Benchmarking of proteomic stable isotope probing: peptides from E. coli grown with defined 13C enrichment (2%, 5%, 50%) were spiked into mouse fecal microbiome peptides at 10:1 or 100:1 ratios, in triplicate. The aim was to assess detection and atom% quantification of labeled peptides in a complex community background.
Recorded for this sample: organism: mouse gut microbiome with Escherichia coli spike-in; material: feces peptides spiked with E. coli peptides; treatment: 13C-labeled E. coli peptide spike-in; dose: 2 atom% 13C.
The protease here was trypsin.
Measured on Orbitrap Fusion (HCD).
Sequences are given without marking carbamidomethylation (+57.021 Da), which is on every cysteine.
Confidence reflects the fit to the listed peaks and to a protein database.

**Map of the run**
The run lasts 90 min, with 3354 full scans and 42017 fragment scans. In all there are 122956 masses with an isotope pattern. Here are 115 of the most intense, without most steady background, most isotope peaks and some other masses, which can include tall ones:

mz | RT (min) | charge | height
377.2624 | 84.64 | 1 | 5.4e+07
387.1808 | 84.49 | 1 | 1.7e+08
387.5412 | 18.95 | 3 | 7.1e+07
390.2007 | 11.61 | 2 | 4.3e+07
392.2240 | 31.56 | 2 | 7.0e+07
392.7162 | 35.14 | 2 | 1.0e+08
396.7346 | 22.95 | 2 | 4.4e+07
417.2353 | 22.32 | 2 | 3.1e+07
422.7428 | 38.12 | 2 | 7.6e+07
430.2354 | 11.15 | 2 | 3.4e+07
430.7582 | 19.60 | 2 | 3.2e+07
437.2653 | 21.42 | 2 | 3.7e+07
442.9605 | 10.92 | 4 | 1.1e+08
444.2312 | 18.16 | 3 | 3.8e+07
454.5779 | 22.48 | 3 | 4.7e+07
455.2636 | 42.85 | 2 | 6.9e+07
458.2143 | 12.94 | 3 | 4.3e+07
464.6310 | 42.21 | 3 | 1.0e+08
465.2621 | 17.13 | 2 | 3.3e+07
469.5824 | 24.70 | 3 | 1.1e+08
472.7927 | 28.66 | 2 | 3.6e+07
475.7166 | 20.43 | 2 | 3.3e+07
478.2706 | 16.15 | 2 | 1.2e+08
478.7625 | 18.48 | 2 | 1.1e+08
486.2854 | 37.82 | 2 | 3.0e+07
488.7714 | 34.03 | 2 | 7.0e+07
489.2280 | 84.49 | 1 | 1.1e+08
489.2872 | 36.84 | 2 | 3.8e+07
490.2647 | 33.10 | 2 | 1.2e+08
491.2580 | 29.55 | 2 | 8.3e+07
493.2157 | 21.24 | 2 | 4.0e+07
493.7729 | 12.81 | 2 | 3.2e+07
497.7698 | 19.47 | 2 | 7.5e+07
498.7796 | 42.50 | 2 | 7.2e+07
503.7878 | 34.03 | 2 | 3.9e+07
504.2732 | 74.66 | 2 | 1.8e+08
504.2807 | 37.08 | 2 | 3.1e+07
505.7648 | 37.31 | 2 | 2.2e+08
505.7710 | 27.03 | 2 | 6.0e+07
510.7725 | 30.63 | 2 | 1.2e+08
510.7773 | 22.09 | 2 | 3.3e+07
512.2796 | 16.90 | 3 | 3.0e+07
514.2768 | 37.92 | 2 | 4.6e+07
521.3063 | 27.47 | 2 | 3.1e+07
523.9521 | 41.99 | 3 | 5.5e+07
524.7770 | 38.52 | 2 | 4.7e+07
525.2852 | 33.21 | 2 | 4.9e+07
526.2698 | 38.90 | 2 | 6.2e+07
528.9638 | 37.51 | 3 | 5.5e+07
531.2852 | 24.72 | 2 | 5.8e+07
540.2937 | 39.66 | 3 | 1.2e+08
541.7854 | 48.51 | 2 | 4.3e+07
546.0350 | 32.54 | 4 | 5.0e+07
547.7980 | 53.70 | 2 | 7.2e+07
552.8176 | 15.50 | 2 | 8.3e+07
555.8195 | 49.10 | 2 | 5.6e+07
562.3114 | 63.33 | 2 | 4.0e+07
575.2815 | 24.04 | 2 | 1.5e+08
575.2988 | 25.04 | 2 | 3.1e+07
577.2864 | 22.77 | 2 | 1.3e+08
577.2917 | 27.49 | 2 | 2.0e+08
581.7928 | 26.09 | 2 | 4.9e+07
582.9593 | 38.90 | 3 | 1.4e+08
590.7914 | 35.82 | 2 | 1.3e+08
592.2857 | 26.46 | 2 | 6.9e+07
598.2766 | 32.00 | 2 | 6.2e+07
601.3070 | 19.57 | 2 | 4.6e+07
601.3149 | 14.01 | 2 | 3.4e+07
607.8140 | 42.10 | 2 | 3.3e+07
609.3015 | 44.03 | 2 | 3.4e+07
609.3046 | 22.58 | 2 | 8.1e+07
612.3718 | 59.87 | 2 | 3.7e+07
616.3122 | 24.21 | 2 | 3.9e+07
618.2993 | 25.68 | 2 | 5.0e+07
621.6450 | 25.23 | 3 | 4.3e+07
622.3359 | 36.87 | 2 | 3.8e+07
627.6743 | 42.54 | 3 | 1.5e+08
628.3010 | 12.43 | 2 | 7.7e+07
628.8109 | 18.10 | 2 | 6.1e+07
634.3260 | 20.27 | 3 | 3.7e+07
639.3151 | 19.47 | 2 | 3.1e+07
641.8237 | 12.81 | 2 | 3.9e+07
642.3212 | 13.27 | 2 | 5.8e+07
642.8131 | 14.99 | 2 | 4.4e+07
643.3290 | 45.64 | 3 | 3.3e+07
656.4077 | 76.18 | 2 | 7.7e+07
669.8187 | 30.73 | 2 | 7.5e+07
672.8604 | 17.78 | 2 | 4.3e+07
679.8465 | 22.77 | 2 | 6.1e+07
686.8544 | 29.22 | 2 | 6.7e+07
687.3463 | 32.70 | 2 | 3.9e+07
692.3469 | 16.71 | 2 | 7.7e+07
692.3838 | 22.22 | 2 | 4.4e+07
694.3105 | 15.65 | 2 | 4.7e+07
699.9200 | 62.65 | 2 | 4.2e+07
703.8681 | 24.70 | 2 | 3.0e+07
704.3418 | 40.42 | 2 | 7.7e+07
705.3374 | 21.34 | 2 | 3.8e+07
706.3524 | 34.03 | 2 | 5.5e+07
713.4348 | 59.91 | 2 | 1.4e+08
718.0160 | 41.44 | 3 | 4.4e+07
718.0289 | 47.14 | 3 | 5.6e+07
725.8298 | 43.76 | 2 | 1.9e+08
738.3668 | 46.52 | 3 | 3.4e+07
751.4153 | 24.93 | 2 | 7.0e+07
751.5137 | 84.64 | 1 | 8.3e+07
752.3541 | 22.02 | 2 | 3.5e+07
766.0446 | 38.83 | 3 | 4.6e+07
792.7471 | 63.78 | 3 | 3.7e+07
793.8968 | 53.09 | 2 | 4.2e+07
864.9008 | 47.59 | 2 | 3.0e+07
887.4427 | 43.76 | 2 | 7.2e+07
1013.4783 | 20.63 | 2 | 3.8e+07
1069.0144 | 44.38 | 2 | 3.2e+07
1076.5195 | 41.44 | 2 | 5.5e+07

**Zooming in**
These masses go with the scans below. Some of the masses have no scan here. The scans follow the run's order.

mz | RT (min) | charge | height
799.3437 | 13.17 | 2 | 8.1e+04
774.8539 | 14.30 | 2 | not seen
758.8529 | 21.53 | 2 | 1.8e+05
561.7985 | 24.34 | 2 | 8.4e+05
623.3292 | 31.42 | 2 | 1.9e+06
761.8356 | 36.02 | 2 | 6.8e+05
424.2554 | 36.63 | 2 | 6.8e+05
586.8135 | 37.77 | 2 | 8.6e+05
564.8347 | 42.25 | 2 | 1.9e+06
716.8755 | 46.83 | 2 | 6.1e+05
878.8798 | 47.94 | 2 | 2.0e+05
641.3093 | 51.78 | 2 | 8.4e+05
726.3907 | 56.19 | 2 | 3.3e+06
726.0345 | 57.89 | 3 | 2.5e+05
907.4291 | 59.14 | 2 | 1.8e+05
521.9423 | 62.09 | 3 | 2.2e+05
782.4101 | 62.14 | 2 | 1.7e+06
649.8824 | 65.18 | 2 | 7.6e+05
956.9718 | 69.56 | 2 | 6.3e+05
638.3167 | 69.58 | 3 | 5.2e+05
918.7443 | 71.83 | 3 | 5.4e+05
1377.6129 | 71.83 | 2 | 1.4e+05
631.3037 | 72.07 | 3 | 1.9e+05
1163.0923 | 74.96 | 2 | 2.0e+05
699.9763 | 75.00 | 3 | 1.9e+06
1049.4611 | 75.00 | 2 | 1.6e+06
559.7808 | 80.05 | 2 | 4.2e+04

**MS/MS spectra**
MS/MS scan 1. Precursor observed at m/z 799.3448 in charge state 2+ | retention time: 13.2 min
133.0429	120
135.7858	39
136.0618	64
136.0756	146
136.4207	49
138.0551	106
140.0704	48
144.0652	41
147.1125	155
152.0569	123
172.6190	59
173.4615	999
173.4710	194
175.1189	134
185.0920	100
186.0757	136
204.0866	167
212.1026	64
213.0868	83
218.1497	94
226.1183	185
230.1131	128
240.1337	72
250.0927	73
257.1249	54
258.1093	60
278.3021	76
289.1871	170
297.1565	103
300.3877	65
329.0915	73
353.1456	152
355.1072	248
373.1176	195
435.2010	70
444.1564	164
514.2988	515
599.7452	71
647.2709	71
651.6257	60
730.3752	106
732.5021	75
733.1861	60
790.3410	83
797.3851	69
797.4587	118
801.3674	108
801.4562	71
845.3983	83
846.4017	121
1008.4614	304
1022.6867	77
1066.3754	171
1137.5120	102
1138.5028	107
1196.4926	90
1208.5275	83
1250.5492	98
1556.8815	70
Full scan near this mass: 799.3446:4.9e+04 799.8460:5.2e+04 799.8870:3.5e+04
Peptide call: QTCAEYDTDPQAAK
Estimated confidence: very strong
Alternative assignments: none close
Identified fragments:
y_1: 147.11
y_2: 218.15
y_3: 289.19
y_5: 514.30
y_7: 730.38
y_8: 845.40
y_9: 1008.46
y_10: 1137.51
b_2: 230.11
b_2-H2O: 212.10
b_2-NH3: 213.09
b_3-NH3: 373.12
b_4-NH3: 444.16
b_9-H2O: 1066.38
prec-H2O++: 790.34
int. PQA: 297.16
Imm-C(cam): 133.04
Imm-Y: 136.08

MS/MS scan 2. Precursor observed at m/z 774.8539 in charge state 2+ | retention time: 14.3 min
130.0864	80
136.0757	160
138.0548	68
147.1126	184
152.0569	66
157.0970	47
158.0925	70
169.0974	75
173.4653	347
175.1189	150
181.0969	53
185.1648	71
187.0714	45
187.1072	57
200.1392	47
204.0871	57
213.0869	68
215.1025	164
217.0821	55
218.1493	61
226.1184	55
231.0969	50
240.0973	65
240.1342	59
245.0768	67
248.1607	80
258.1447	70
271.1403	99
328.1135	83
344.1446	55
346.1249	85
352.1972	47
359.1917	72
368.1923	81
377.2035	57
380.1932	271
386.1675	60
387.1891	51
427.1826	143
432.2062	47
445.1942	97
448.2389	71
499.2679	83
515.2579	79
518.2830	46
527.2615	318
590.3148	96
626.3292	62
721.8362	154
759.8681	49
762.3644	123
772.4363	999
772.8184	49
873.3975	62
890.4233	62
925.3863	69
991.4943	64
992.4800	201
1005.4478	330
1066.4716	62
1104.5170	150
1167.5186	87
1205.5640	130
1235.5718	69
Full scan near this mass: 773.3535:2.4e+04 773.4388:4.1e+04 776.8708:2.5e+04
Peptide call: VDETVDQGDAAAETK
Estimated confidence: very strong
Alternative assignments: none close
Identified fragments:
y_1: 147.11
y_2: 248.16
y_3: 377.20
y_4: 448.24
y_6: 590.31
y_8: 762.36
y_9: 890.42
y_10: 1005.45
y_11: 1104.52
y_12: 1205.56
b_2: 215.10
b_3: 344.14
b_4: 445.19
y_1-NH3: 130.09
y_3-H2O: 359.19
y_9-NH3: 873.40
b_4-H2O: 427.18
a_2: 187.11
int. DET-H2O: 328.11
int. DET: 346.12

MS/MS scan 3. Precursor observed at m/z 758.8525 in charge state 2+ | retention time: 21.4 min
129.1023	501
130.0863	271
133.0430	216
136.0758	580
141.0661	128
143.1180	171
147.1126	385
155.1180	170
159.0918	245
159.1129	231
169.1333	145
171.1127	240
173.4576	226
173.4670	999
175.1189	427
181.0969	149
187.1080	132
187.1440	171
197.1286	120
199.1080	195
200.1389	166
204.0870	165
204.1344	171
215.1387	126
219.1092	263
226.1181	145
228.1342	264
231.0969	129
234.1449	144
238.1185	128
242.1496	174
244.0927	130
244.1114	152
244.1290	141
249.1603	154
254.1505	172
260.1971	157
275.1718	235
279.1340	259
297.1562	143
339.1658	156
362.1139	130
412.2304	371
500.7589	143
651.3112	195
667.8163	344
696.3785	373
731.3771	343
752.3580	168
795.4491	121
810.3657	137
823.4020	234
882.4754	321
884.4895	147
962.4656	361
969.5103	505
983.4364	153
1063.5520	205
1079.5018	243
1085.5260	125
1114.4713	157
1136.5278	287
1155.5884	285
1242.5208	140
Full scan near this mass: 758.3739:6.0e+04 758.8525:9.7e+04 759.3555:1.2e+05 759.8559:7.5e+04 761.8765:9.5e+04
Peptide call: GSGCWSSVGNIHAGK
Estimated confidence: very strong
Alternative assignments: none close
Identified fragments:
y_1: 147.11
y_2: 204.13
y_3: 275.17
y_4: 412.23
y_7: 696.38
y_8: 795.45
y_9: 882.48
y_10: 969.51
y_11: 1155.59
b_4: 362.11
b_12: 1242.52
y_1-H2O: 129.10
y_1-NH3: 130.09
y_2-NH3: 187.11
int. SVG-H2O: 226.12
int. SVG: 244.13
Imm-C(cam): 133.04
Imm-W: 159.09

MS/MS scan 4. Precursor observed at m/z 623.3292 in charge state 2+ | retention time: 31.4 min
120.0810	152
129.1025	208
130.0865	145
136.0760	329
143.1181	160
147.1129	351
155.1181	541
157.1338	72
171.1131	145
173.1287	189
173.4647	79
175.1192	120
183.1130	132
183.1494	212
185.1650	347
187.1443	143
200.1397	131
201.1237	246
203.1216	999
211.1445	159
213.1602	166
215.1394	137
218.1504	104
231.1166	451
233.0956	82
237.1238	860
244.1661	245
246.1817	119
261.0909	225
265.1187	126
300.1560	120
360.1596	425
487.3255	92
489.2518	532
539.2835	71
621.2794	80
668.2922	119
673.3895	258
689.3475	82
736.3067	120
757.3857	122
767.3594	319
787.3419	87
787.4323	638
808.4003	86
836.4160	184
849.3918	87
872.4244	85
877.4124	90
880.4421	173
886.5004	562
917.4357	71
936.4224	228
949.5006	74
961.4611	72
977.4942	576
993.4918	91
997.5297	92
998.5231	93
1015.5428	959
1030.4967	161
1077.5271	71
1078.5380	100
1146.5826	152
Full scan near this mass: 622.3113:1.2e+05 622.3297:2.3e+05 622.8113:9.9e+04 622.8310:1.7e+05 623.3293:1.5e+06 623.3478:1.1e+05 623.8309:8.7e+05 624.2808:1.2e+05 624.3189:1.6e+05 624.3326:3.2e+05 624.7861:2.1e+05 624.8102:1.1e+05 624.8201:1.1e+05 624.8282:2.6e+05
Peptide call: VMEVNGEQLVK
Estimated confidence: very strong
Alternative assignments: none close
Identified fragments:
y_1: 147.11
y_2: 246.18
y_4: 487.33
y_6: 673.39
y_7: 787.43
y_8: 886.50
y_9: 1015.54
y_10: 1146.58
b_2: 231.12
b_3: 360.16
y_1-H2O: 129.10
y_1-NH3: 130.09
y_9-H2O: 997.53
y_9-NH3: 998.52
a_2: 203.12

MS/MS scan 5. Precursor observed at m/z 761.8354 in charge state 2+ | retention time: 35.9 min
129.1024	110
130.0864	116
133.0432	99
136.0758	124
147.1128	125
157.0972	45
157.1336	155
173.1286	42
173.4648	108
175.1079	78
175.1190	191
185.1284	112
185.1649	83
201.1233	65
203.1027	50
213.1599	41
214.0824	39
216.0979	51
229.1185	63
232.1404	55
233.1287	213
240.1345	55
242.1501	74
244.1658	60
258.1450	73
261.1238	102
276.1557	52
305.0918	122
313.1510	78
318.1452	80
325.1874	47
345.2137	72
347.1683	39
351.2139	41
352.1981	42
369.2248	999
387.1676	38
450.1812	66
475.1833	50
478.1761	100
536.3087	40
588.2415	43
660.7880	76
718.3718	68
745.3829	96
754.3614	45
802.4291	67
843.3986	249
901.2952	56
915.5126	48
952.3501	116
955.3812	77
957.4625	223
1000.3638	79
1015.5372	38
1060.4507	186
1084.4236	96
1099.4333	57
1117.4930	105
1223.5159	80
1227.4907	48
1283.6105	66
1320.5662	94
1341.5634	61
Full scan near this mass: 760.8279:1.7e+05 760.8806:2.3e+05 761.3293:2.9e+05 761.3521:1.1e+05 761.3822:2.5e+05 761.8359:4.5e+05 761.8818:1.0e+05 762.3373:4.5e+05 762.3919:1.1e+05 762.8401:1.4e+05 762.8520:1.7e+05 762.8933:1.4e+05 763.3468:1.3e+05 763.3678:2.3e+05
Peptide call: TTPYGCPDFDPPR
Estimated confidence: very strong
Alternative assignments: none close
Identified fragments:
y_1: 175.12
y_3: 369.22
y_7: 843.40
y_9: 1060.45
y_10: 1223.52
y_11: 1320.57
y_11++: 660.79
b_2: 203.10
y_3-H2O: 351.21
y_3-NH3: 352.20
a_2: 175.11
int. PYG: 318.15
int. PDFD: 475.18
int. PYGC: 478.18
Imm-C(cam): 133.04
Imm-Y: 136.08

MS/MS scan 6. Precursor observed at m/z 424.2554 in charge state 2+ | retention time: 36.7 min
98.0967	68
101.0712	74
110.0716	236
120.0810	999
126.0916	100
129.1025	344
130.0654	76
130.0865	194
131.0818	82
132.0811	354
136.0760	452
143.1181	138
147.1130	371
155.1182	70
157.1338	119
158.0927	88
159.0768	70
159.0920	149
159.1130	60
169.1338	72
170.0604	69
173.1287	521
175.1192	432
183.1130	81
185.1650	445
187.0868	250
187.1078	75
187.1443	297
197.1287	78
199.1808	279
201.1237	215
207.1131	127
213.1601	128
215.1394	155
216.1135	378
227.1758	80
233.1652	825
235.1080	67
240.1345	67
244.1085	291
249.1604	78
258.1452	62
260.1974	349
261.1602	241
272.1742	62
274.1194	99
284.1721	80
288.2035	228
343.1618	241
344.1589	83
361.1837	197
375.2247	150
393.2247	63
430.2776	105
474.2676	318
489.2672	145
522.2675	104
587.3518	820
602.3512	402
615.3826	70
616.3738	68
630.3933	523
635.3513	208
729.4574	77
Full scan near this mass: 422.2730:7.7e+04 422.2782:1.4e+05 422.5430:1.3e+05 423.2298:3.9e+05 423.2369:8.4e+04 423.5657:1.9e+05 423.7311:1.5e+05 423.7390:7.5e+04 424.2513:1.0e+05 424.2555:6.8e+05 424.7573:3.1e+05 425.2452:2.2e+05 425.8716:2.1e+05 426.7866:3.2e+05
Peptide call: FLIDLAR
Estimated confidence: very weak
Alternative assignments: FILDALR, very weak; FLLDALR, very weak; FLIDALR, very weak
Identified fragments (best match):
y_1: 175.12
y_4: 474.27
y_5: 587.35
b_2: 261.16
b_4: 489.27
b_5: 602.35
y_1-NH3: 158.09
a_2: 233.17
Imm-F: 120.08

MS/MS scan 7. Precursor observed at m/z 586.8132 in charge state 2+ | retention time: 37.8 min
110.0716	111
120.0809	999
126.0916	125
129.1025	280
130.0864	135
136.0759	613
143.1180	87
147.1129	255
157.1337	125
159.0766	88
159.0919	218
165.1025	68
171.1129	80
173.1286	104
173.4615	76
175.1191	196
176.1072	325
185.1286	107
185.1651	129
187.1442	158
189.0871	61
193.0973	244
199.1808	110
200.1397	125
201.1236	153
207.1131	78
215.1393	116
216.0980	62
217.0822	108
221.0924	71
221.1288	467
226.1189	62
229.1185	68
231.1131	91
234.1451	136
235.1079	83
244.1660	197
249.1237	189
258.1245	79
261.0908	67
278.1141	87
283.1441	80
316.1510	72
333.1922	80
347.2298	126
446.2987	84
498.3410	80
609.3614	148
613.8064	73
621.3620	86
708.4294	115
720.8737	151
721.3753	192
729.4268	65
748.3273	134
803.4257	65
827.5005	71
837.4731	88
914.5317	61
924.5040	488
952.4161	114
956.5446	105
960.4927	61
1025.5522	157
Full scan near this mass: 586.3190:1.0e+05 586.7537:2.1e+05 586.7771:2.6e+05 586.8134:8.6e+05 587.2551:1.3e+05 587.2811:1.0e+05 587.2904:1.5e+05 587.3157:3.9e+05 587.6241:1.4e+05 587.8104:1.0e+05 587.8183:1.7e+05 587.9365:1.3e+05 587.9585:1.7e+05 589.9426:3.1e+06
Peptide call: FTSEVYVLSK
Estimated confidence: very strong
Alternative assignments: none close
Identified fragments:
y_1: 147.11
y_2: 234.15
y_3: 347.23
y_4: 446.30
y_5: 609.36
y_6: 708.43
y_7: 837.47
y_8: 924.50
y_9: 1025.55
b_2: 249.12
y_1-H2O: 129.10
y_1-NH3: 130.09
b_2-H2O: 231.11
a_2: 221.13
int. LS-CO: 173.13
int. TS: 189.09
int. LS: 201.12
int. SE: 217.08
int. EV: 229.12
int. SEV: 316.15
Imm-F: 120.08
Imm-Y: 136.08

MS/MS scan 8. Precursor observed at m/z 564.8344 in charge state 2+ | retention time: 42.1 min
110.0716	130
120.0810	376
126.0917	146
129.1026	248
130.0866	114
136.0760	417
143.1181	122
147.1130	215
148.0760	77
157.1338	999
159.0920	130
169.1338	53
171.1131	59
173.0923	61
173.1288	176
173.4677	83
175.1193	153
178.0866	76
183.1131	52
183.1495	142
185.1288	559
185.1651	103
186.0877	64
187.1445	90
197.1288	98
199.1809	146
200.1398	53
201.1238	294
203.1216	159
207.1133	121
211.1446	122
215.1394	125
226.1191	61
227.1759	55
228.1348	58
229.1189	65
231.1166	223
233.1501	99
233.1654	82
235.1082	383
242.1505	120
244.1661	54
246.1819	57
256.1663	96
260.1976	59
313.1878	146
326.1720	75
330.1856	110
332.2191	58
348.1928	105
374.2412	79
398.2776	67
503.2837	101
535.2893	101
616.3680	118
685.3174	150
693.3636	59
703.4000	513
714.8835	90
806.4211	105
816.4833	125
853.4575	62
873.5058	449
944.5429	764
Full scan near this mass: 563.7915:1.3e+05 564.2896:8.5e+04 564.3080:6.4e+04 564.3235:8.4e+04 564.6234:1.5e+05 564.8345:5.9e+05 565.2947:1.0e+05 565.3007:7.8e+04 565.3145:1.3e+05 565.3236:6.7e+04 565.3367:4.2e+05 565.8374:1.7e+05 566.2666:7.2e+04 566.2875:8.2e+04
Peptide call: ALAGLSLEQVK
Estimated confidence: very strong
Alternative assignments: none close
Identified fragments:
y_1: 147.11
y_2: 246.18
y_3: 374.24
y_4: 503.28
y_5: 616.37
y_6: 703.40
y_7: 816.48
y_8: 873.51
y_9: 944.54
b_2: 185.13
b_3: 256.17
b_4: 313.19
y_1-H2O: 129.10
y_1-NH3: 130.09
a_2: 157.13
int. GL-CO: 143.12
int. GL: 171.11
int. LS-CO: 173.13
int. LS-H2O: 183.11
int. QV-CO: 200.14
int. LS: 201.12
int. QV: 228.13
int. LAG: 242.15

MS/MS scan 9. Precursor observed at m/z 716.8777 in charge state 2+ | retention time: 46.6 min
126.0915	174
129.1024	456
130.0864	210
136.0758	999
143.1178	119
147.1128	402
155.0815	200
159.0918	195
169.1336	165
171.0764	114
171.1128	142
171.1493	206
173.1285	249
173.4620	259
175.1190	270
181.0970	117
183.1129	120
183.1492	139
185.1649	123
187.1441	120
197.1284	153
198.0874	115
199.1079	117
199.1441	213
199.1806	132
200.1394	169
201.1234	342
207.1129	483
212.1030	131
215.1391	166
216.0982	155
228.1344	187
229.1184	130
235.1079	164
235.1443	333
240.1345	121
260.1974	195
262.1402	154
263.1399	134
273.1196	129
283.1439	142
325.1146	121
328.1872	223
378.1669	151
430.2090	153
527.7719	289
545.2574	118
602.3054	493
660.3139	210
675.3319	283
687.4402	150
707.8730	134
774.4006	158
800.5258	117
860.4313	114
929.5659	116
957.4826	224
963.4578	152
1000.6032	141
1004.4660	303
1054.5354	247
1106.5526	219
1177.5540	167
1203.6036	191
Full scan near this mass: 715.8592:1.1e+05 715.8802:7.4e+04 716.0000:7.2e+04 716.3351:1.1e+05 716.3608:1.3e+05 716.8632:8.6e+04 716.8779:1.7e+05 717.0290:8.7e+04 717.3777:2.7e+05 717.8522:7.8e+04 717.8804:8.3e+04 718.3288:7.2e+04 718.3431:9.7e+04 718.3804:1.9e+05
Peptide call: QSGCAEILTNVIK
Estimated confidence: strong
Alternative assignments: none close
Identified fragments:
y_1: 147.11
y_2: 260.20
y_6: 687.44
y_7: 800.53
y_8: 929.57
y_9: 1000.60
b_2: 216.10
b_3: 273.12
y_1-H2O: 129.10
y_1-NH3: 130.09
b_2-H2O: 198.09
prec-H2O++: 707.87

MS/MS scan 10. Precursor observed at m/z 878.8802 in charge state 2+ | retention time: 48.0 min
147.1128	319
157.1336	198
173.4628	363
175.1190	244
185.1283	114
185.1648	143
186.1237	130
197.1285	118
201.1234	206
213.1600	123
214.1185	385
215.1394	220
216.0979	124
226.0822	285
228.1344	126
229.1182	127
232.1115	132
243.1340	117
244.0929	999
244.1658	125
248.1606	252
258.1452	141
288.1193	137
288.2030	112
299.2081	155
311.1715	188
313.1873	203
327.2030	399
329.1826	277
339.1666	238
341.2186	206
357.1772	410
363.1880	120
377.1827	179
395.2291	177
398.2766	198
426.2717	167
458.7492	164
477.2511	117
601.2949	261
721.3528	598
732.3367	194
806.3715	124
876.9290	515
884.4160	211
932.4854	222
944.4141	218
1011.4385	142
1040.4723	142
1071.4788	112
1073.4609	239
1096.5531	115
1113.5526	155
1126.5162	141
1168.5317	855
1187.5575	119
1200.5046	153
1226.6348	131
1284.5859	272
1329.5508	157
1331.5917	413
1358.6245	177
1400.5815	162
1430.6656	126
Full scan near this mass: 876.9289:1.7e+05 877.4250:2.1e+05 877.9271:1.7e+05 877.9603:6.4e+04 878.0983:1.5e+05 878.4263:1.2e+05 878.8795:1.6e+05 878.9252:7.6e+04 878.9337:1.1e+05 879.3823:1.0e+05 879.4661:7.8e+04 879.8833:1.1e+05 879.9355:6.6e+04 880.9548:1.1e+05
Peptide call: AGDIAECYADCALAEK
Estimated confidence: strong
Alternative assignments: none close
Identified fragments:
y_1: 147.11
y_7: 806.37
y_9: 1040.47
y_10: 1200.50
y_11: 1329.55
y_12: 1400.58
b_3: 244.09
b_4: 357.18
y_2-H2O: 258.15
y_3-H2O: 329.18
b_3-H2O: 226.08
b_4-H2O: 339.17
a_3: 216.10

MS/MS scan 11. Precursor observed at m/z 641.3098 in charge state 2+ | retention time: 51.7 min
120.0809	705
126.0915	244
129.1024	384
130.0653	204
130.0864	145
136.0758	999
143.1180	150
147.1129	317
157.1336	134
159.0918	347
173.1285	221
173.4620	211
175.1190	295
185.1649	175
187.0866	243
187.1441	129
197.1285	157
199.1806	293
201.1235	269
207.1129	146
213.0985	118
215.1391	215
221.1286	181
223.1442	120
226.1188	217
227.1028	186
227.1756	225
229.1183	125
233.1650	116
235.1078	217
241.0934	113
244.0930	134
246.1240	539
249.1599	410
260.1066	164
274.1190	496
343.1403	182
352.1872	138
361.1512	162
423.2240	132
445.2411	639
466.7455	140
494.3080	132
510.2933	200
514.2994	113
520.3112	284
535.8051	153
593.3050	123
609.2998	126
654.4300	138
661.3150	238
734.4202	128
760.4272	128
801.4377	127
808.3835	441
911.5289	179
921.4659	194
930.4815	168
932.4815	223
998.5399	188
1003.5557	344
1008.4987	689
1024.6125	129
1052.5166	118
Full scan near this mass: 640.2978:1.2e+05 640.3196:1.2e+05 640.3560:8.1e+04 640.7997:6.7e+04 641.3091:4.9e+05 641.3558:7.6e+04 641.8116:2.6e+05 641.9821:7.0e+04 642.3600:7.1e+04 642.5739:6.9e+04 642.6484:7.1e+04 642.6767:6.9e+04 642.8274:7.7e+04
Peptide call: unidentified

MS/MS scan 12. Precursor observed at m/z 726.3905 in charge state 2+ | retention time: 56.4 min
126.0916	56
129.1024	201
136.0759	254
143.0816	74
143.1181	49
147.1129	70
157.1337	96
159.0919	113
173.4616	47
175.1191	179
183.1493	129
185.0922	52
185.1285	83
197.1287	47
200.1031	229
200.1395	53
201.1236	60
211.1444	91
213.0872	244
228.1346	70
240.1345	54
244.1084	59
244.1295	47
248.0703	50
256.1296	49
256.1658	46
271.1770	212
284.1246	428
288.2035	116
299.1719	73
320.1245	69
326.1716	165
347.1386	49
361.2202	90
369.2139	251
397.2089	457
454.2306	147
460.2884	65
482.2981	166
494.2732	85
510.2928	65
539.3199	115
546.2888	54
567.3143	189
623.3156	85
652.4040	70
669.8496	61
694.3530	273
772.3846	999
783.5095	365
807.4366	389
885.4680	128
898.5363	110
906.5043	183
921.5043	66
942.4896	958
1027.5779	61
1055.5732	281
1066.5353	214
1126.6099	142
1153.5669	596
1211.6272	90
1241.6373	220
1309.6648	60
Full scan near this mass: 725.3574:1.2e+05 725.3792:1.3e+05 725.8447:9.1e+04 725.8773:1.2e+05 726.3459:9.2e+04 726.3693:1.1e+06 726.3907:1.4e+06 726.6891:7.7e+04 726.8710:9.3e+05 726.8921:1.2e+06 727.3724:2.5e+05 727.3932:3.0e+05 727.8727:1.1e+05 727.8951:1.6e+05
Peptide call: LPDAIGIPEEELR
Estimated confidence: very strong
Alternative assignments: none close
Identified fragments:
y_1: 175.12
y_2: 288.20
y_4: 546.29
y_6: 772.38
y_7: 885.47
y_8: 942.49
y_9: 1055.57
y_10: 1126.61
y_11: 1241.64
y_12++: 669.85
b_2: 211.14
b_3: 326.17
b_4: 397.21
b_5: 510.29
b_6: 567.31
y_2-NH3: 271.18
a_2: 183.15
a_4: 369.21
a_5: 482.30
a_6: 539.32
int. AI-CO: 157.13
int. PD-CO: 185.09
int. AI: 185.13
int. PD: 213.09
int. PDA: 284.12
int. PDAIG: 454.23
Apparently also in the isolation window: AAGVSCVIAETFAR/2 at m/z 726.37, with b_2 143.08, b_3 200.10, b_4 299.17, y_4 494.27, y_5 623.32, y_6 694.35, y_7 807.44, y_8 906.50, y_9 1066.54, y_10 1153.57, y_12 1309.66

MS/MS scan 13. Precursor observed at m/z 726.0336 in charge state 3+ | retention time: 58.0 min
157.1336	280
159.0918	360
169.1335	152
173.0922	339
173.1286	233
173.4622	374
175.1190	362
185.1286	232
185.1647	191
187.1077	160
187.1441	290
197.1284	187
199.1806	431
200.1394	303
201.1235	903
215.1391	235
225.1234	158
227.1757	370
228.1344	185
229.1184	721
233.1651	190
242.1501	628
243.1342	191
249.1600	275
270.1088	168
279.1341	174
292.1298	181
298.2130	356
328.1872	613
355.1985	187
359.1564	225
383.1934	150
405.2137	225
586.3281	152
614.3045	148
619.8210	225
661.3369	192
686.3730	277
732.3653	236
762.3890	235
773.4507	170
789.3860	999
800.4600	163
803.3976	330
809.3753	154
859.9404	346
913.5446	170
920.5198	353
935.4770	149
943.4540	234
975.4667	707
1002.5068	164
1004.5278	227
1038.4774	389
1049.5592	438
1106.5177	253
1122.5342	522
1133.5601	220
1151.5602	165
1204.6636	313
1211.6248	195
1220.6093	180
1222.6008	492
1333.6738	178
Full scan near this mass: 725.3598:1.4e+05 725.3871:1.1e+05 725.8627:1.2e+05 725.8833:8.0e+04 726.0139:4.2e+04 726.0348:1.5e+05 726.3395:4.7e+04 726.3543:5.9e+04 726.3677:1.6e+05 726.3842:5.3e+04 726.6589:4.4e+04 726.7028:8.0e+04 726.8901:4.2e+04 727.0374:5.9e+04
Peptide call: TAADVLSGQSLEEITYHSVR
Estimated confidence: very strong
Alternative assignments: none close
Identified fragments:
y_1: 175.12
y_5: 661.34
y_6: 762.39
y_9: 1133.56
y_11: 1333.67
y_14++: 803.40
y_15++: 859.94
y_18++: 1002.51
b_2: 173.09
b_4: 359.16
b_18-NH3++: 943.45

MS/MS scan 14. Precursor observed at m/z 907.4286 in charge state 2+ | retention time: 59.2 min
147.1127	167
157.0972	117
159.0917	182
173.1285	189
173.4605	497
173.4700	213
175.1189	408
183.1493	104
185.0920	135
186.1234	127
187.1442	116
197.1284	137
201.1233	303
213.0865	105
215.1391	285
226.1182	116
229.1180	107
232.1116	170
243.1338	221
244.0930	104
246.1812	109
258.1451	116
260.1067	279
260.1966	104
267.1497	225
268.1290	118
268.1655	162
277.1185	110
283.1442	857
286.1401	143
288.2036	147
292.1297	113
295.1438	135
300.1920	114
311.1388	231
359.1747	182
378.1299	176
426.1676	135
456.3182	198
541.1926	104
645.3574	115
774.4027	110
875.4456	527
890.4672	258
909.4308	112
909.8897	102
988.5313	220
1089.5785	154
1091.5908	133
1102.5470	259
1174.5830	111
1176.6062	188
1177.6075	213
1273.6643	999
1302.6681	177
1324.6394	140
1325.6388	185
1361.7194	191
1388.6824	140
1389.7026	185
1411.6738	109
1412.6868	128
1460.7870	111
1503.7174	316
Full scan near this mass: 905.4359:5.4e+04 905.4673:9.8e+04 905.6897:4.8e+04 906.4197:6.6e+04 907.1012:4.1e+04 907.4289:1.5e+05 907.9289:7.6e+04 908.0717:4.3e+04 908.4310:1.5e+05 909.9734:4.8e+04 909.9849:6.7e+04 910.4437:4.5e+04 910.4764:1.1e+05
Peptide call: YFDDPSTITEEEVLR
Estimated confidence: very strong
Alternative assignments: none close
Identified fragments:
y_1: 175.12
y_2: 288.20
y_5: 645.36
y_6: 774.40
y_7: 875.45
y_8: 988.53
y_9: 1089.58
y_10: 1176.61
y_11: 1273.66
y_12: 1388.68
y_13: 1503.72
b_2: 311.14
b_3: 426.17
b_4: 541.19
a_2: 283.14
int. PST-H2O: 268.13
int. PST: 286.14
int. FDD: 378.13
y_10 M+1: 1177.61

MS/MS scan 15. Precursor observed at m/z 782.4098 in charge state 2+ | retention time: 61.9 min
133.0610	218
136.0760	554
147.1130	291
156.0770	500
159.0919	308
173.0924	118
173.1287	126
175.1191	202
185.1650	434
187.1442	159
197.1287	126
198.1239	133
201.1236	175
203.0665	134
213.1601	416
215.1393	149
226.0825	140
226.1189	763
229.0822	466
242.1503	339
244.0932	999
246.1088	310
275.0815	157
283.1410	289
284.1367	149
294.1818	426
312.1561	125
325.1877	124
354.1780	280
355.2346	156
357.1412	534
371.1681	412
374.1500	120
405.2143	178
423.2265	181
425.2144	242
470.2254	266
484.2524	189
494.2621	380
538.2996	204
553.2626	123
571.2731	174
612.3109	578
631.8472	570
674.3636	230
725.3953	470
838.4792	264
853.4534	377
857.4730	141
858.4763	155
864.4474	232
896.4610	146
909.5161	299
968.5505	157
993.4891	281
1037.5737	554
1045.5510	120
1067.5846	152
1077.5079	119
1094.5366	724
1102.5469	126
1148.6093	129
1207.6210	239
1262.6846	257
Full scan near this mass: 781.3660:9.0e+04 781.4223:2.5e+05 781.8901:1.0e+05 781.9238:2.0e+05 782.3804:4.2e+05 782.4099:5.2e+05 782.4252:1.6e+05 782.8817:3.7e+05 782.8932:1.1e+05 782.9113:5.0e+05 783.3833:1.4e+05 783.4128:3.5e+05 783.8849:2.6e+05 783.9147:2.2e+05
Peptide call: SDVPQGAAILGAISGAH
Estimated confidence: very strong
Alternative assignments: none close
Identified fragments:
y_1: 156.08
y_3: 284.14
y_4: 371.17
y_5: 484.25
y_7: 612.31
y_8: 725.40
y_9: 838.48
y_10: 909.52
y_12: 1037.57
y_14: 1262.68
y_14++: 631.85
b_2: 203.07
y_13-NH3: 1148.61
int. LGA: 242.15
int. PQG: 283.14
int. DVP: 312.16
int. VPQ: 325.19
int. PQGA: 354.18
int. AILG: 355.23
int. PQGAA: 425.21
int. PQGAAI: 538.30

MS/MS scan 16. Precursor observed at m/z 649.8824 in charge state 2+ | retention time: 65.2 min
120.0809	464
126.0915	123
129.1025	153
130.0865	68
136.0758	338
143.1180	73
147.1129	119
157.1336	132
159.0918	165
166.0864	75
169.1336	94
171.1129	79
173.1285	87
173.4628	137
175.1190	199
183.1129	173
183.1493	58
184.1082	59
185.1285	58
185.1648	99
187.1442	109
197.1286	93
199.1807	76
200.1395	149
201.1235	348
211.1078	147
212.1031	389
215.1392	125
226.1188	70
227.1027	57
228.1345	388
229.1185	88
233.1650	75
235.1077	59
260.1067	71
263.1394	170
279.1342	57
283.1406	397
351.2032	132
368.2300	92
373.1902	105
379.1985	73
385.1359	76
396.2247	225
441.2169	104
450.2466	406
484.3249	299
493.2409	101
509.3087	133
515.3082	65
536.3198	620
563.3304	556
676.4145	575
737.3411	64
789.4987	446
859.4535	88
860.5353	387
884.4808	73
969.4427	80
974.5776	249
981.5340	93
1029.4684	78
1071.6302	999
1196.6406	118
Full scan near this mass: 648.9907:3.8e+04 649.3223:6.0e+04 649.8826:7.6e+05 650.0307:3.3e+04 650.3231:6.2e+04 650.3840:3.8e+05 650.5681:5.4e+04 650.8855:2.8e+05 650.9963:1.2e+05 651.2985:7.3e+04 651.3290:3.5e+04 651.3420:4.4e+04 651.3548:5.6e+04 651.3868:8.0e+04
Peptide call: INPNALIIGFAR
Estimated confidence: very strong
Alternative assignments: none close
Identified fragments:
y_1: 175.12
y_4: 450.25
y_5: 563.33
y_6: 676.41
y_7: 789.50
y_8: 860.54
y_9: 974.58
y_10: 1071.63
y_10++: 536.32
b_2: 228.13
b_2-NH3: 211.11
b_5-NH3: 493.24
a_2: 200.14
int. IG-CO: 143.12
int. AL-CO: 157.13
int. IG: 171.11
int. NP-CO: 184.11
int. AL: 185.13
int. NP: 212.10
int. PNA: 283.14
int. PNAL: 396.22
int. PNALI: 509.31
Imm-F: 120.08

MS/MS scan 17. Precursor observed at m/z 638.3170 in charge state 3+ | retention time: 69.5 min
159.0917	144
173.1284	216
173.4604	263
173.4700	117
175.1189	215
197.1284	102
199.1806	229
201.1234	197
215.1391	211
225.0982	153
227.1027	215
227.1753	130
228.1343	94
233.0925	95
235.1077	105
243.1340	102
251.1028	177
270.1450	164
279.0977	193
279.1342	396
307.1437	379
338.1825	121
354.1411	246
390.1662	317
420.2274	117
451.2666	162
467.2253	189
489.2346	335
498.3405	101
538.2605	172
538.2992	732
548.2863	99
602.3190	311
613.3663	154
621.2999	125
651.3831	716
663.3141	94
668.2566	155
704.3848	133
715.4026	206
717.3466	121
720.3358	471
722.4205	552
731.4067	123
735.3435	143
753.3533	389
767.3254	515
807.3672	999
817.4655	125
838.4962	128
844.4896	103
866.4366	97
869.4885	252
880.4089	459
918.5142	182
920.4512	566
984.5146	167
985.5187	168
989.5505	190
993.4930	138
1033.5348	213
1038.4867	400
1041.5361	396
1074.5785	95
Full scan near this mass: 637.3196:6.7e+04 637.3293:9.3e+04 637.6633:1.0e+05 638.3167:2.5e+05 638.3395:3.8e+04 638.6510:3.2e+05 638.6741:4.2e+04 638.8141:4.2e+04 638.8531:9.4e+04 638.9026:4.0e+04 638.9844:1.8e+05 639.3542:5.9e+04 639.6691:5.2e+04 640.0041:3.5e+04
Peptide call: YDPEYVIILSGDQICK
Estimated confidence: very strong
Alternative assignments: none close
Identified fragments:
y_2: 307.14
y_3: 420.23
y_4: 548.29
y_5: 663.31
y_6: 720.34
y_7: 807.37
y_8: 920.45
y_9: 1033.53
b_2: 279.10
b_5: 668.26
b_6: 767.33
b_7: 880.41
b_8: 993.49
y_15-H2O++: 866.44
a_2: 251.10
int. PEY: 390.17
int. PEYV: 489.23
int. PEYVI: 602.32
int. PEYVII: 715.40

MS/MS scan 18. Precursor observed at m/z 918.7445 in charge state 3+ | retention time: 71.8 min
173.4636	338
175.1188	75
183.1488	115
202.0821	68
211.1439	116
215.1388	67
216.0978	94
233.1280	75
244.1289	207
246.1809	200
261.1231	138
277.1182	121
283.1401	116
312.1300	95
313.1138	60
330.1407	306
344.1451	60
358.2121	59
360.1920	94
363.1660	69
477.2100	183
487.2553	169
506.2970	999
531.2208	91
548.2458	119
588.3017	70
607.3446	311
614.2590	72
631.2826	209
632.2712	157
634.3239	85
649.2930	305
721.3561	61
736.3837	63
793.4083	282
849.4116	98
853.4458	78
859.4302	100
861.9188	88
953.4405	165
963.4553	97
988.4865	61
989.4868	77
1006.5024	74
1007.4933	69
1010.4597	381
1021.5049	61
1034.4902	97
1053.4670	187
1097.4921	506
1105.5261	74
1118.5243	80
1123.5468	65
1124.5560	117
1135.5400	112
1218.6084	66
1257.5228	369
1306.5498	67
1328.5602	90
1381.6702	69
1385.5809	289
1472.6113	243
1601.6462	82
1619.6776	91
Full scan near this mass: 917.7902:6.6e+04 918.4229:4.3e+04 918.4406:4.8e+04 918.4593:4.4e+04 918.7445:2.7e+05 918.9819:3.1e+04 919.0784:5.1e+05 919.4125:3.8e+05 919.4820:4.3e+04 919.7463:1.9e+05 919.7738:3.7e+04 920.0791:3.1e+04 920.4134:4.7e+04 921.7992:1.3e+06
Peptide call: NSQFATPLFEFSGACSGCGETPYVK
Estimated confidence: very strong
Alternative assignments: none close
Identified fragments:
y_2: 246.18
y_4: 506.30
y_5: 607.34
y_6: 736.38
y_7: 793.41
y_8: 953.44
y_9: 1010.46
y_10: 1097.49
y_11: 1257.52
y_12: 1328.56
y_13: 1385.58
y_14: 1472.61
y_15: 1619.68
y_19++: 1053.47
b_2: 202.08
b_3: 330.14
b_4: 477.21
b_5: 548.25
b_6: 649.29
b_8: 859.43
b_9: 1006.50
b_10: 1135.54
b_3-H2O: 312.13
b_3-NH3: 313.11
b_5-NH3: 531.22
b_6-H2O: 631.28
b_6-NH3: 632.27
b_9-H2O: 988.49
b_10-NH3: 1118.52
int. PL-CO: 183.15
int. PL: 211.14
int. SQ: 216.10
int. PY-CO: 233.13
int. PY: 261.12
int. FE: 277.12
int. PLF: 358.21
int. PYV: 360.19
int. SQF: 363.17
int. PLFE: 487.26
int. PLFEF: 634.32
int. PLFEFS: 721.36

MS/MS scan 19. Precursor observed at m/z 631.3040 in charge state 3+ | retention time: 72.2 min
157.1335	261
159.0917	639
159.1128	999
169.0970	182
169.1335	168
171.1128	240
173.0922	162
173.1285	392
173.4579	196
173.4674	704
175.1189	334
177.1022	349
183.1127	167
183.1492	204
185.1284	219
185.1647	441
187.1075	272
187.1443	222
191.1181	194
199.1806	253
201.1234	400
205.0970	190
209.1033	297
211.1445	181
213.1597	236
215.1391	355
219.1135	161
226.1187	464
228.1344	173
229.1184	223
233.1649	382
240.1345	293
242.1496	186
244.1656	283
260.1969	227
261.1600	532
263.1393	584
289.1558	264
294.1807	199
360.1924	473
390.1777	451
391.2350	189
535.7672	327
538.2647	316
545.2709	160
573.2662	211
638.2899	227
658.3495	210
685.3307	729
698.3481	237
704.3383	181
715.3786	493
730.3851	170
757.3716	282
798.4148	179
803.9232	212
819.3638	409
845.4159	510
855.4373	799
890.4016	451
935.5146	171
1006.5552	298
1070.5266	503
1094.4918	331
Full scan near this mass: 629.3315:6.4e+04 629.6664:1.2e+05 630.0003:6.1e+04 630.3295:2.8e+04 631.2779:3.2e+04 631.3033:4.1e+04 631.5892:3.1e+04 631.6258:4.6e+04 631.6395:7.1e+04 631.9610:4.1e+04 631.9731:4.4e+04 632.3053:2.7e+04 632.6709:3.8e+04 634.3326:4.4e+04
Peptide call: HALSEFLGFADSNIHAY
Estimated confidence: very strong
Alternative assignments: none close
Identified fragments:
y_3: 390.18
y_6: 704.34
y_7: 819.36
y_8: 890.40
y_10: 1094.49
b_2: 209.10
b_5: 538.26
b_6: 685.33
b_7: 798.41
b_8: 855.44

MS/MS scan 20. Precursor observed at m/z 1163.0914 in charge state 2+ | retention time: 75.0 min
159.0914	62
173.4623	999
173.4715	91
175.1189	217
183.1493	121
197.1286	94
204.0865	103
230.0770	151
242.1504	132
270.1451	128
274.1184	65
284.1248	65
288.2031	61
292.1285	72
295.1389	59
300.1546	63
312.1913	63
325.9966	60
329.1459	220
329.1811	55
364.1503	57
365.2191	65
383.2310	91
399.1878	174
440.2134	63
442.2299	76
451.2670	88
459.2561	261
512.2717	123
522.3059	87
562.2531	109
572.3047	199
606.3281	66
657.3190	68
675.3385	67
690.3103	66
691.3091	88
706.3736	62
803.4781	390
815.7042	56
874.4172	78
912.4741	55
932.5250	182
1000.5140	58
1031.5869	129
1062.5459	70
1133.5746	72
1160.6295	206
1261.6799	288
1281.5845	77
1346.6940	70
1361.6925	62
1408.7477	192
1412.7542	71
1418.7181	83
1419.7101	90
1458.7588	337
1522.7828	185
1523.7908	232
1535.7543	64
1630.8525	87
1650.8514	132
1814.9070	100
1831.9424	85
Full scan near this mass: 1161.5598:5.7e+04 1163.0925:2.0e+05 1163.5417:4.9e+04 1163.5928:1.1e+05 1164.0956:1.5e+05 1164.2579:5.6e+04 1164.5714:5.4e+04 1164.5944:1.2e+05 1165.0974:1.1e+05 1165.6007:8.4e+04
Peptide call: IPTAEYQNFTEVEPALAYLR
Estimated confidence: very strong
Alternative assignments: none close
Identified fragments:
y_1: 175.12
y_2: 288.20
y_3: 451.27
y_4: 522.31
y_7: 803.48
y_8: 932.53
y_9: 1031.59
y_10: 1160.63
y_11: 1261.68
y_12: 1408.75
y_13: 1522.78
y_14: 1650.85
b_3: 312.19
b_4: 383.23
b_5: 512.27
b_6: 675.34
y_10-NH3++: 572.30
b_4-H2O: 365.22
b_6-H2O: 657.32
a_2: 183.15
int. PTA: 270.15
int. AEY: 364.15
int. PTAE: 399.19
int. PTAEY: 562.25
int. PTAEYQ: 690.31
y_13 M+1: 1523.79

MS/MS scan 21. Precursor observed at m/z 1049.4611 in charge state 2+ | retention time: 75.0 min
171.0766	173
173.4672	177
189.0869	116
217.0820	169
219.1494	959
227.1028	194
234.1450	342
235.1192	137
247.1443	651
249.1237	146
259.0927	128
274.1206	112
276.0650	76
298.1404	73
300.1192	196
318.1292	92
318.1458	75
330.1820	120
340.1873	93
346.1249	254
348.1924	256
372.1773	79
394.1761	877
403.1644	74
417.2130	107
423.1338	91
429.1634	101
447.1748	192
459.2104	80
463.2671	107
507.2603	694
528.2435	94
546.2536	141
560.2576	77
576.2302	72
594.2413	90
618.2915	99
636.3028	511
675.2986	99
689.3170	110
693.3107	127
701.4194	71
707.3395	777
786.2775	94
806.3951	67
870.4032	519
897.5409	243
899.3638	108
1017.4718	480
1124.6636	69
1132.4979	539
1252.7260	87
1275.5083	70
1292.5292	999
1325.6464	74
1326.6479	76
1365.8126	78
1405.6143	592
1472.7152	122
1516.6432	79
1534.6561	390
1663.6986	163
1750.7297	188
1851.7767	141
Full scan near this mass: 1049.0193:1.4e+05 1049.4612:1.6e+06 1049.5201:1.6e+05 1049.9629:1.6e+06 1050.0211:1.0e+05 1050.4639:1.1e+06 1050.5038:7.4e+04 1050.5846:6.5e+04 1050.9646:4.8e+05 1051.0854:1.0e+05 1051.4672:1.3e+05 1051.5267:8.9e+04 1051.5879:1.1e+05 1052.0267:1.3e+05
Peptide call: VFTSEELCDFYAELCSK
Estimated confidence: very strong
Alternative assignments: none close
Identified fragments:
y_2: 234.15
y_3: 394.18
y_4: 507.26
y_5: 636.30
y_6: 707.34
y_7: 870.40
y_8: 1017.47
y_9: 1132.50
y_10: 1292.53
y_11: 1405.61
y_12: 1534.66
y_13: 1663.70
y_14: 1750.73
y_15: 1851.78
b_2: 247.14
b_3: 348.19
b_6: 693.31
b_7: 806.40
y_5-H2O: 618.29
y_10-NH3: 1275.51
y_12-H2O: 1516.64
b_3-H2O: 330.18
b_4-H2O: 417.21
b_5-H2O: 546.25
b_6-H2O: 675.30
a_2: 219.15
int. TS-H2O: 171.08
int. TS: 189.09
int. SE: 217.08
int. FT: 249.12
int. EE: 259.09
int. LC: 274.12
int. CD: 276.07
int. TSE-H2O: 300.12
int. TSE: 318.13
int. SEE: 346.12
int. EEL: 372.18
int. ELC: 403.16
int. CDF: 423.13
int. TSEE: 447.17
int. SEEL: 459.21

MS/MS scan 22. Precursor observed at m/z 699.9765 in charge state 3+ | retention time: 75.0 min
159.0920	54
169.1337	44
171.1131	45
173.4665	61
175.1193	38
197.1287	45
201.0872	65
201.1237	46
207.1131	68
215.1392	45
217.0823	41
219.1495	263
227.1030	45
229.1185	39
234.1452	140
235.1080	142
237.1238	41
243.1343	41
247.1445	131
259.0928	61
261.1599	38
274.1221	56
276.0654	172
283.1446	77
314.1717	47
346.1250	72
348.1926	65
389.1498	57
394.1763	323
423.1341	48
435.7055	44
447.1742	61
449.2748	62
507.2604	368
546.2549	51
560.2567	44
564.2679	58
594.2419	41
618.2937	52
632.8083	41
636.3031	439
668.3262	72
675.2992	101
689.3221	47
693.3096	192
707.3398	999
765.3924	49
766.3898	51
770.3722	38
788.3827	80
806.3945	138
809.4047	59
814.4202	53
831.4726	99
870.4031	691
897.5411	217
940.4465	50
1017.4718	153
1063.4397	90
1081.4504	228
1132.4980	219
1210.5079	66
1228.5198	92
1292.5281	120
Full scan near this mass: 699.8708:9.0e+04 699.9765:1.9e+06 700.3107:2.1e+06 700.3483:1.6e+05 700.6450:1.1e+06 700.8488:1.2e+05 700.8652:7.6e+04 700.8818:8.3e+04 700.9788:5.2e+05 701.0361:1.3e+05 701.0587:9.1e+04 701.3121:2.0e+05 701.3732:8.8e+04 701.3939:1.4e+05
The same neutral mass as scan 21, in a different charge state and at about the same time. The peaks in common include scan 21's y_3, y_4, y_5, y_6, y_7, y_8, y_9 and y_10.
Peptide call: VFTSEELCDFYAELCSK
Estimated confidence: very strong
Alternative assignments: none close
Identified fragments:
y_2: 234.15
y_3: 394.18
y_4: 507.26
y_5: 636.30
y_6: 707.34
y_7: 870.40
y_7++: 435.71
y_8: 1017.47
y_9: 1132.50
y_10: 1292.53
b_2: 247.14
b_3: 348.19
b_5: 564.27
b_6: 693.31
b_7: 806.39
b_9: 1081.45
b_10: 1228.52
y_5-H2O: 618.29
b_5-H2O: 546.25
b_6-H2O: 675.30
b_7-H2O: 788.38
b_9-H2O: 1063.44
b_10-H2O: 1210.51
a_2: 219.15
int. AE: 201.09
int. YA-CO: 207.11
int. EL-CO: 215.14
int. SE: 217.08
int. YA: 235.11
int. EL: 243.13
int. EE: 259.09
int. LC: 274.12
int. CD: 276.07
int. AEL: 314.17
int. SEE: 346.13
int. LCD: 389.15
int. CDF: 423.13
int. TSEE: 447.17

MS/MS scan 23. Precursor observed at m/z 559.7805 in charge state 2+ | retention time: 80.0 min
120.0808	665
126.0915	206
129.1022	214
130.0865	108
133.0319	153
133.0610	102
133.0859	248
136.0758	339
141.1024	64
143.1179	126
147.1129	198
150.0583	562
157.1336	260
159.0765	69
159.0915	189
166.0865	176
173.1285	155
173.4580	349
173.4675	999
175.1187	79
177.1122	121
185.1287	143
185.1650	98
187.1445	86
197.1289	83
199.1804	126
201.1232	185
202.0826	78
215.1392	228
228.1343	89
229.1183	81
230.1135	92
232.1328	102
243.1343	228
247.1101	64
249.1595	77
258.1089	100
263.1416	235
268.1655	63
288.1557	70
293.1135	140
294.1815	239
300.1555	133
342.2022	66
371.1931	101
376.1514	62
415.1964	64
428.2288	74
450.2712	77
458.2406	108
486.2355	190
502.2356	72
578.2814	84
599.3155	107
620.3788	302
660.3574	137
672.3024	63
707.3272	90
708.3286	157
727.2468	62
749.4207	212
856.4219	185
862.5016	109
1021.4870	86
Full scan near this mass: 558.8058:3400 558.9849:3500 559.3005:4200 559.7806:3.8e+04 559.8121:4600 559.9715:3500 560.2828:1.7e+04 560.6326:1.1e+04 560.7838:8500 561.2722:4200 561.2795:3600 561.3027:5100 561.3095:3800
Peptide call: AIDWIQELM
Estimated confidence: very strong
Alternative assignments: none close
Identified fragments:
y_1: 150.06
y_2: 263.14
b_2: 185.13
b_3: 300.16
b_4: 486.24
b_5: 599.32
b_7: 856.42
y_4-H2O: 502.24
a_2: 157.13
a_4: 458.24
Imm-W: 159.09

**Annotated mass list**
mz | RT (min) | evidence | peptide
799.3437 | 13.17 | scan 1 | QTCAEYDTDPQAAK
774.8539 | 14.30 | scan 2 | VDETVDQGDAAAETK
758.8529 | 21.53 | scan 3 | GSGCWSSVGNIHAGK
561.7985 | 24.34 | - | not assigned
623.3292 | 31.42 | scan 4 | VMEVNGEQLVK
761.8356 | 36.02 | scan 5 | TTPYGCPDFDPPR
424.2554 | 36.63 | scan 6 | FLIDLAR (only a guess)
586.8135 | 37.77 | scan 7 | FTSEVYVLSK
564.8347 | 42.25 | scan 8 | ALAGLSLEQVK
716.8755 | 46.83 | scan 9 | QSGCAEILTNVIK
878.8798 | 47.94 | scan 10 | AGDIAECYADCALAEK
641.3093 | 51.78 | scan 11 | not assigned
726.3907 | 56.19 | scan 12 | LPDAIGIPEEELR
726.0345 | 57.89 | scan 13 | TAADVLSGQSLEEITYHSVR
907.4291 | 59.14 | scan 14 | YFDDPSTITEEEVLR
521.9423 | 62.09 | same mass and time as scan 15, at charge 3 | SDVPQGAAILGAISGAH
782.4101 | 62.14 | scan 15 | SDVPQGAAILGAISGAH
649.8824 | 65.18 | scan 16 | INPNALIIGFAR
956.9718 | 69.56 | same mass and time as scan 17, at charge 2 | YDPEYVIILSGDQICK
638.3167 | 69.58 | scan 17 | YDPEYVIILSGDQICK
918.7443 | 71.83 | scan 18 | NSQFATPLFEFSGACSGCGETPYVK
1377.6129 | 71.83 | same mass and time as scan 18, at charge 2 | NSQFATPLFEFSGACSGCGETPYVK
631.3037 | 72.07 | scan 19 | HALSEFLGFADSNIHAY
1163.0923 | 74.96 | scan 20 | IPTAEYQNFTEVEPALAYLR
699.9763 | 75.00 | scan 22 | VFTSEELCDFYAELCSK
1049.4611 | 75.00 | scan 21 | VFTSEELCDFYAELCSK
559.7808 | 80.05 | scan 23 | AIDWIQELM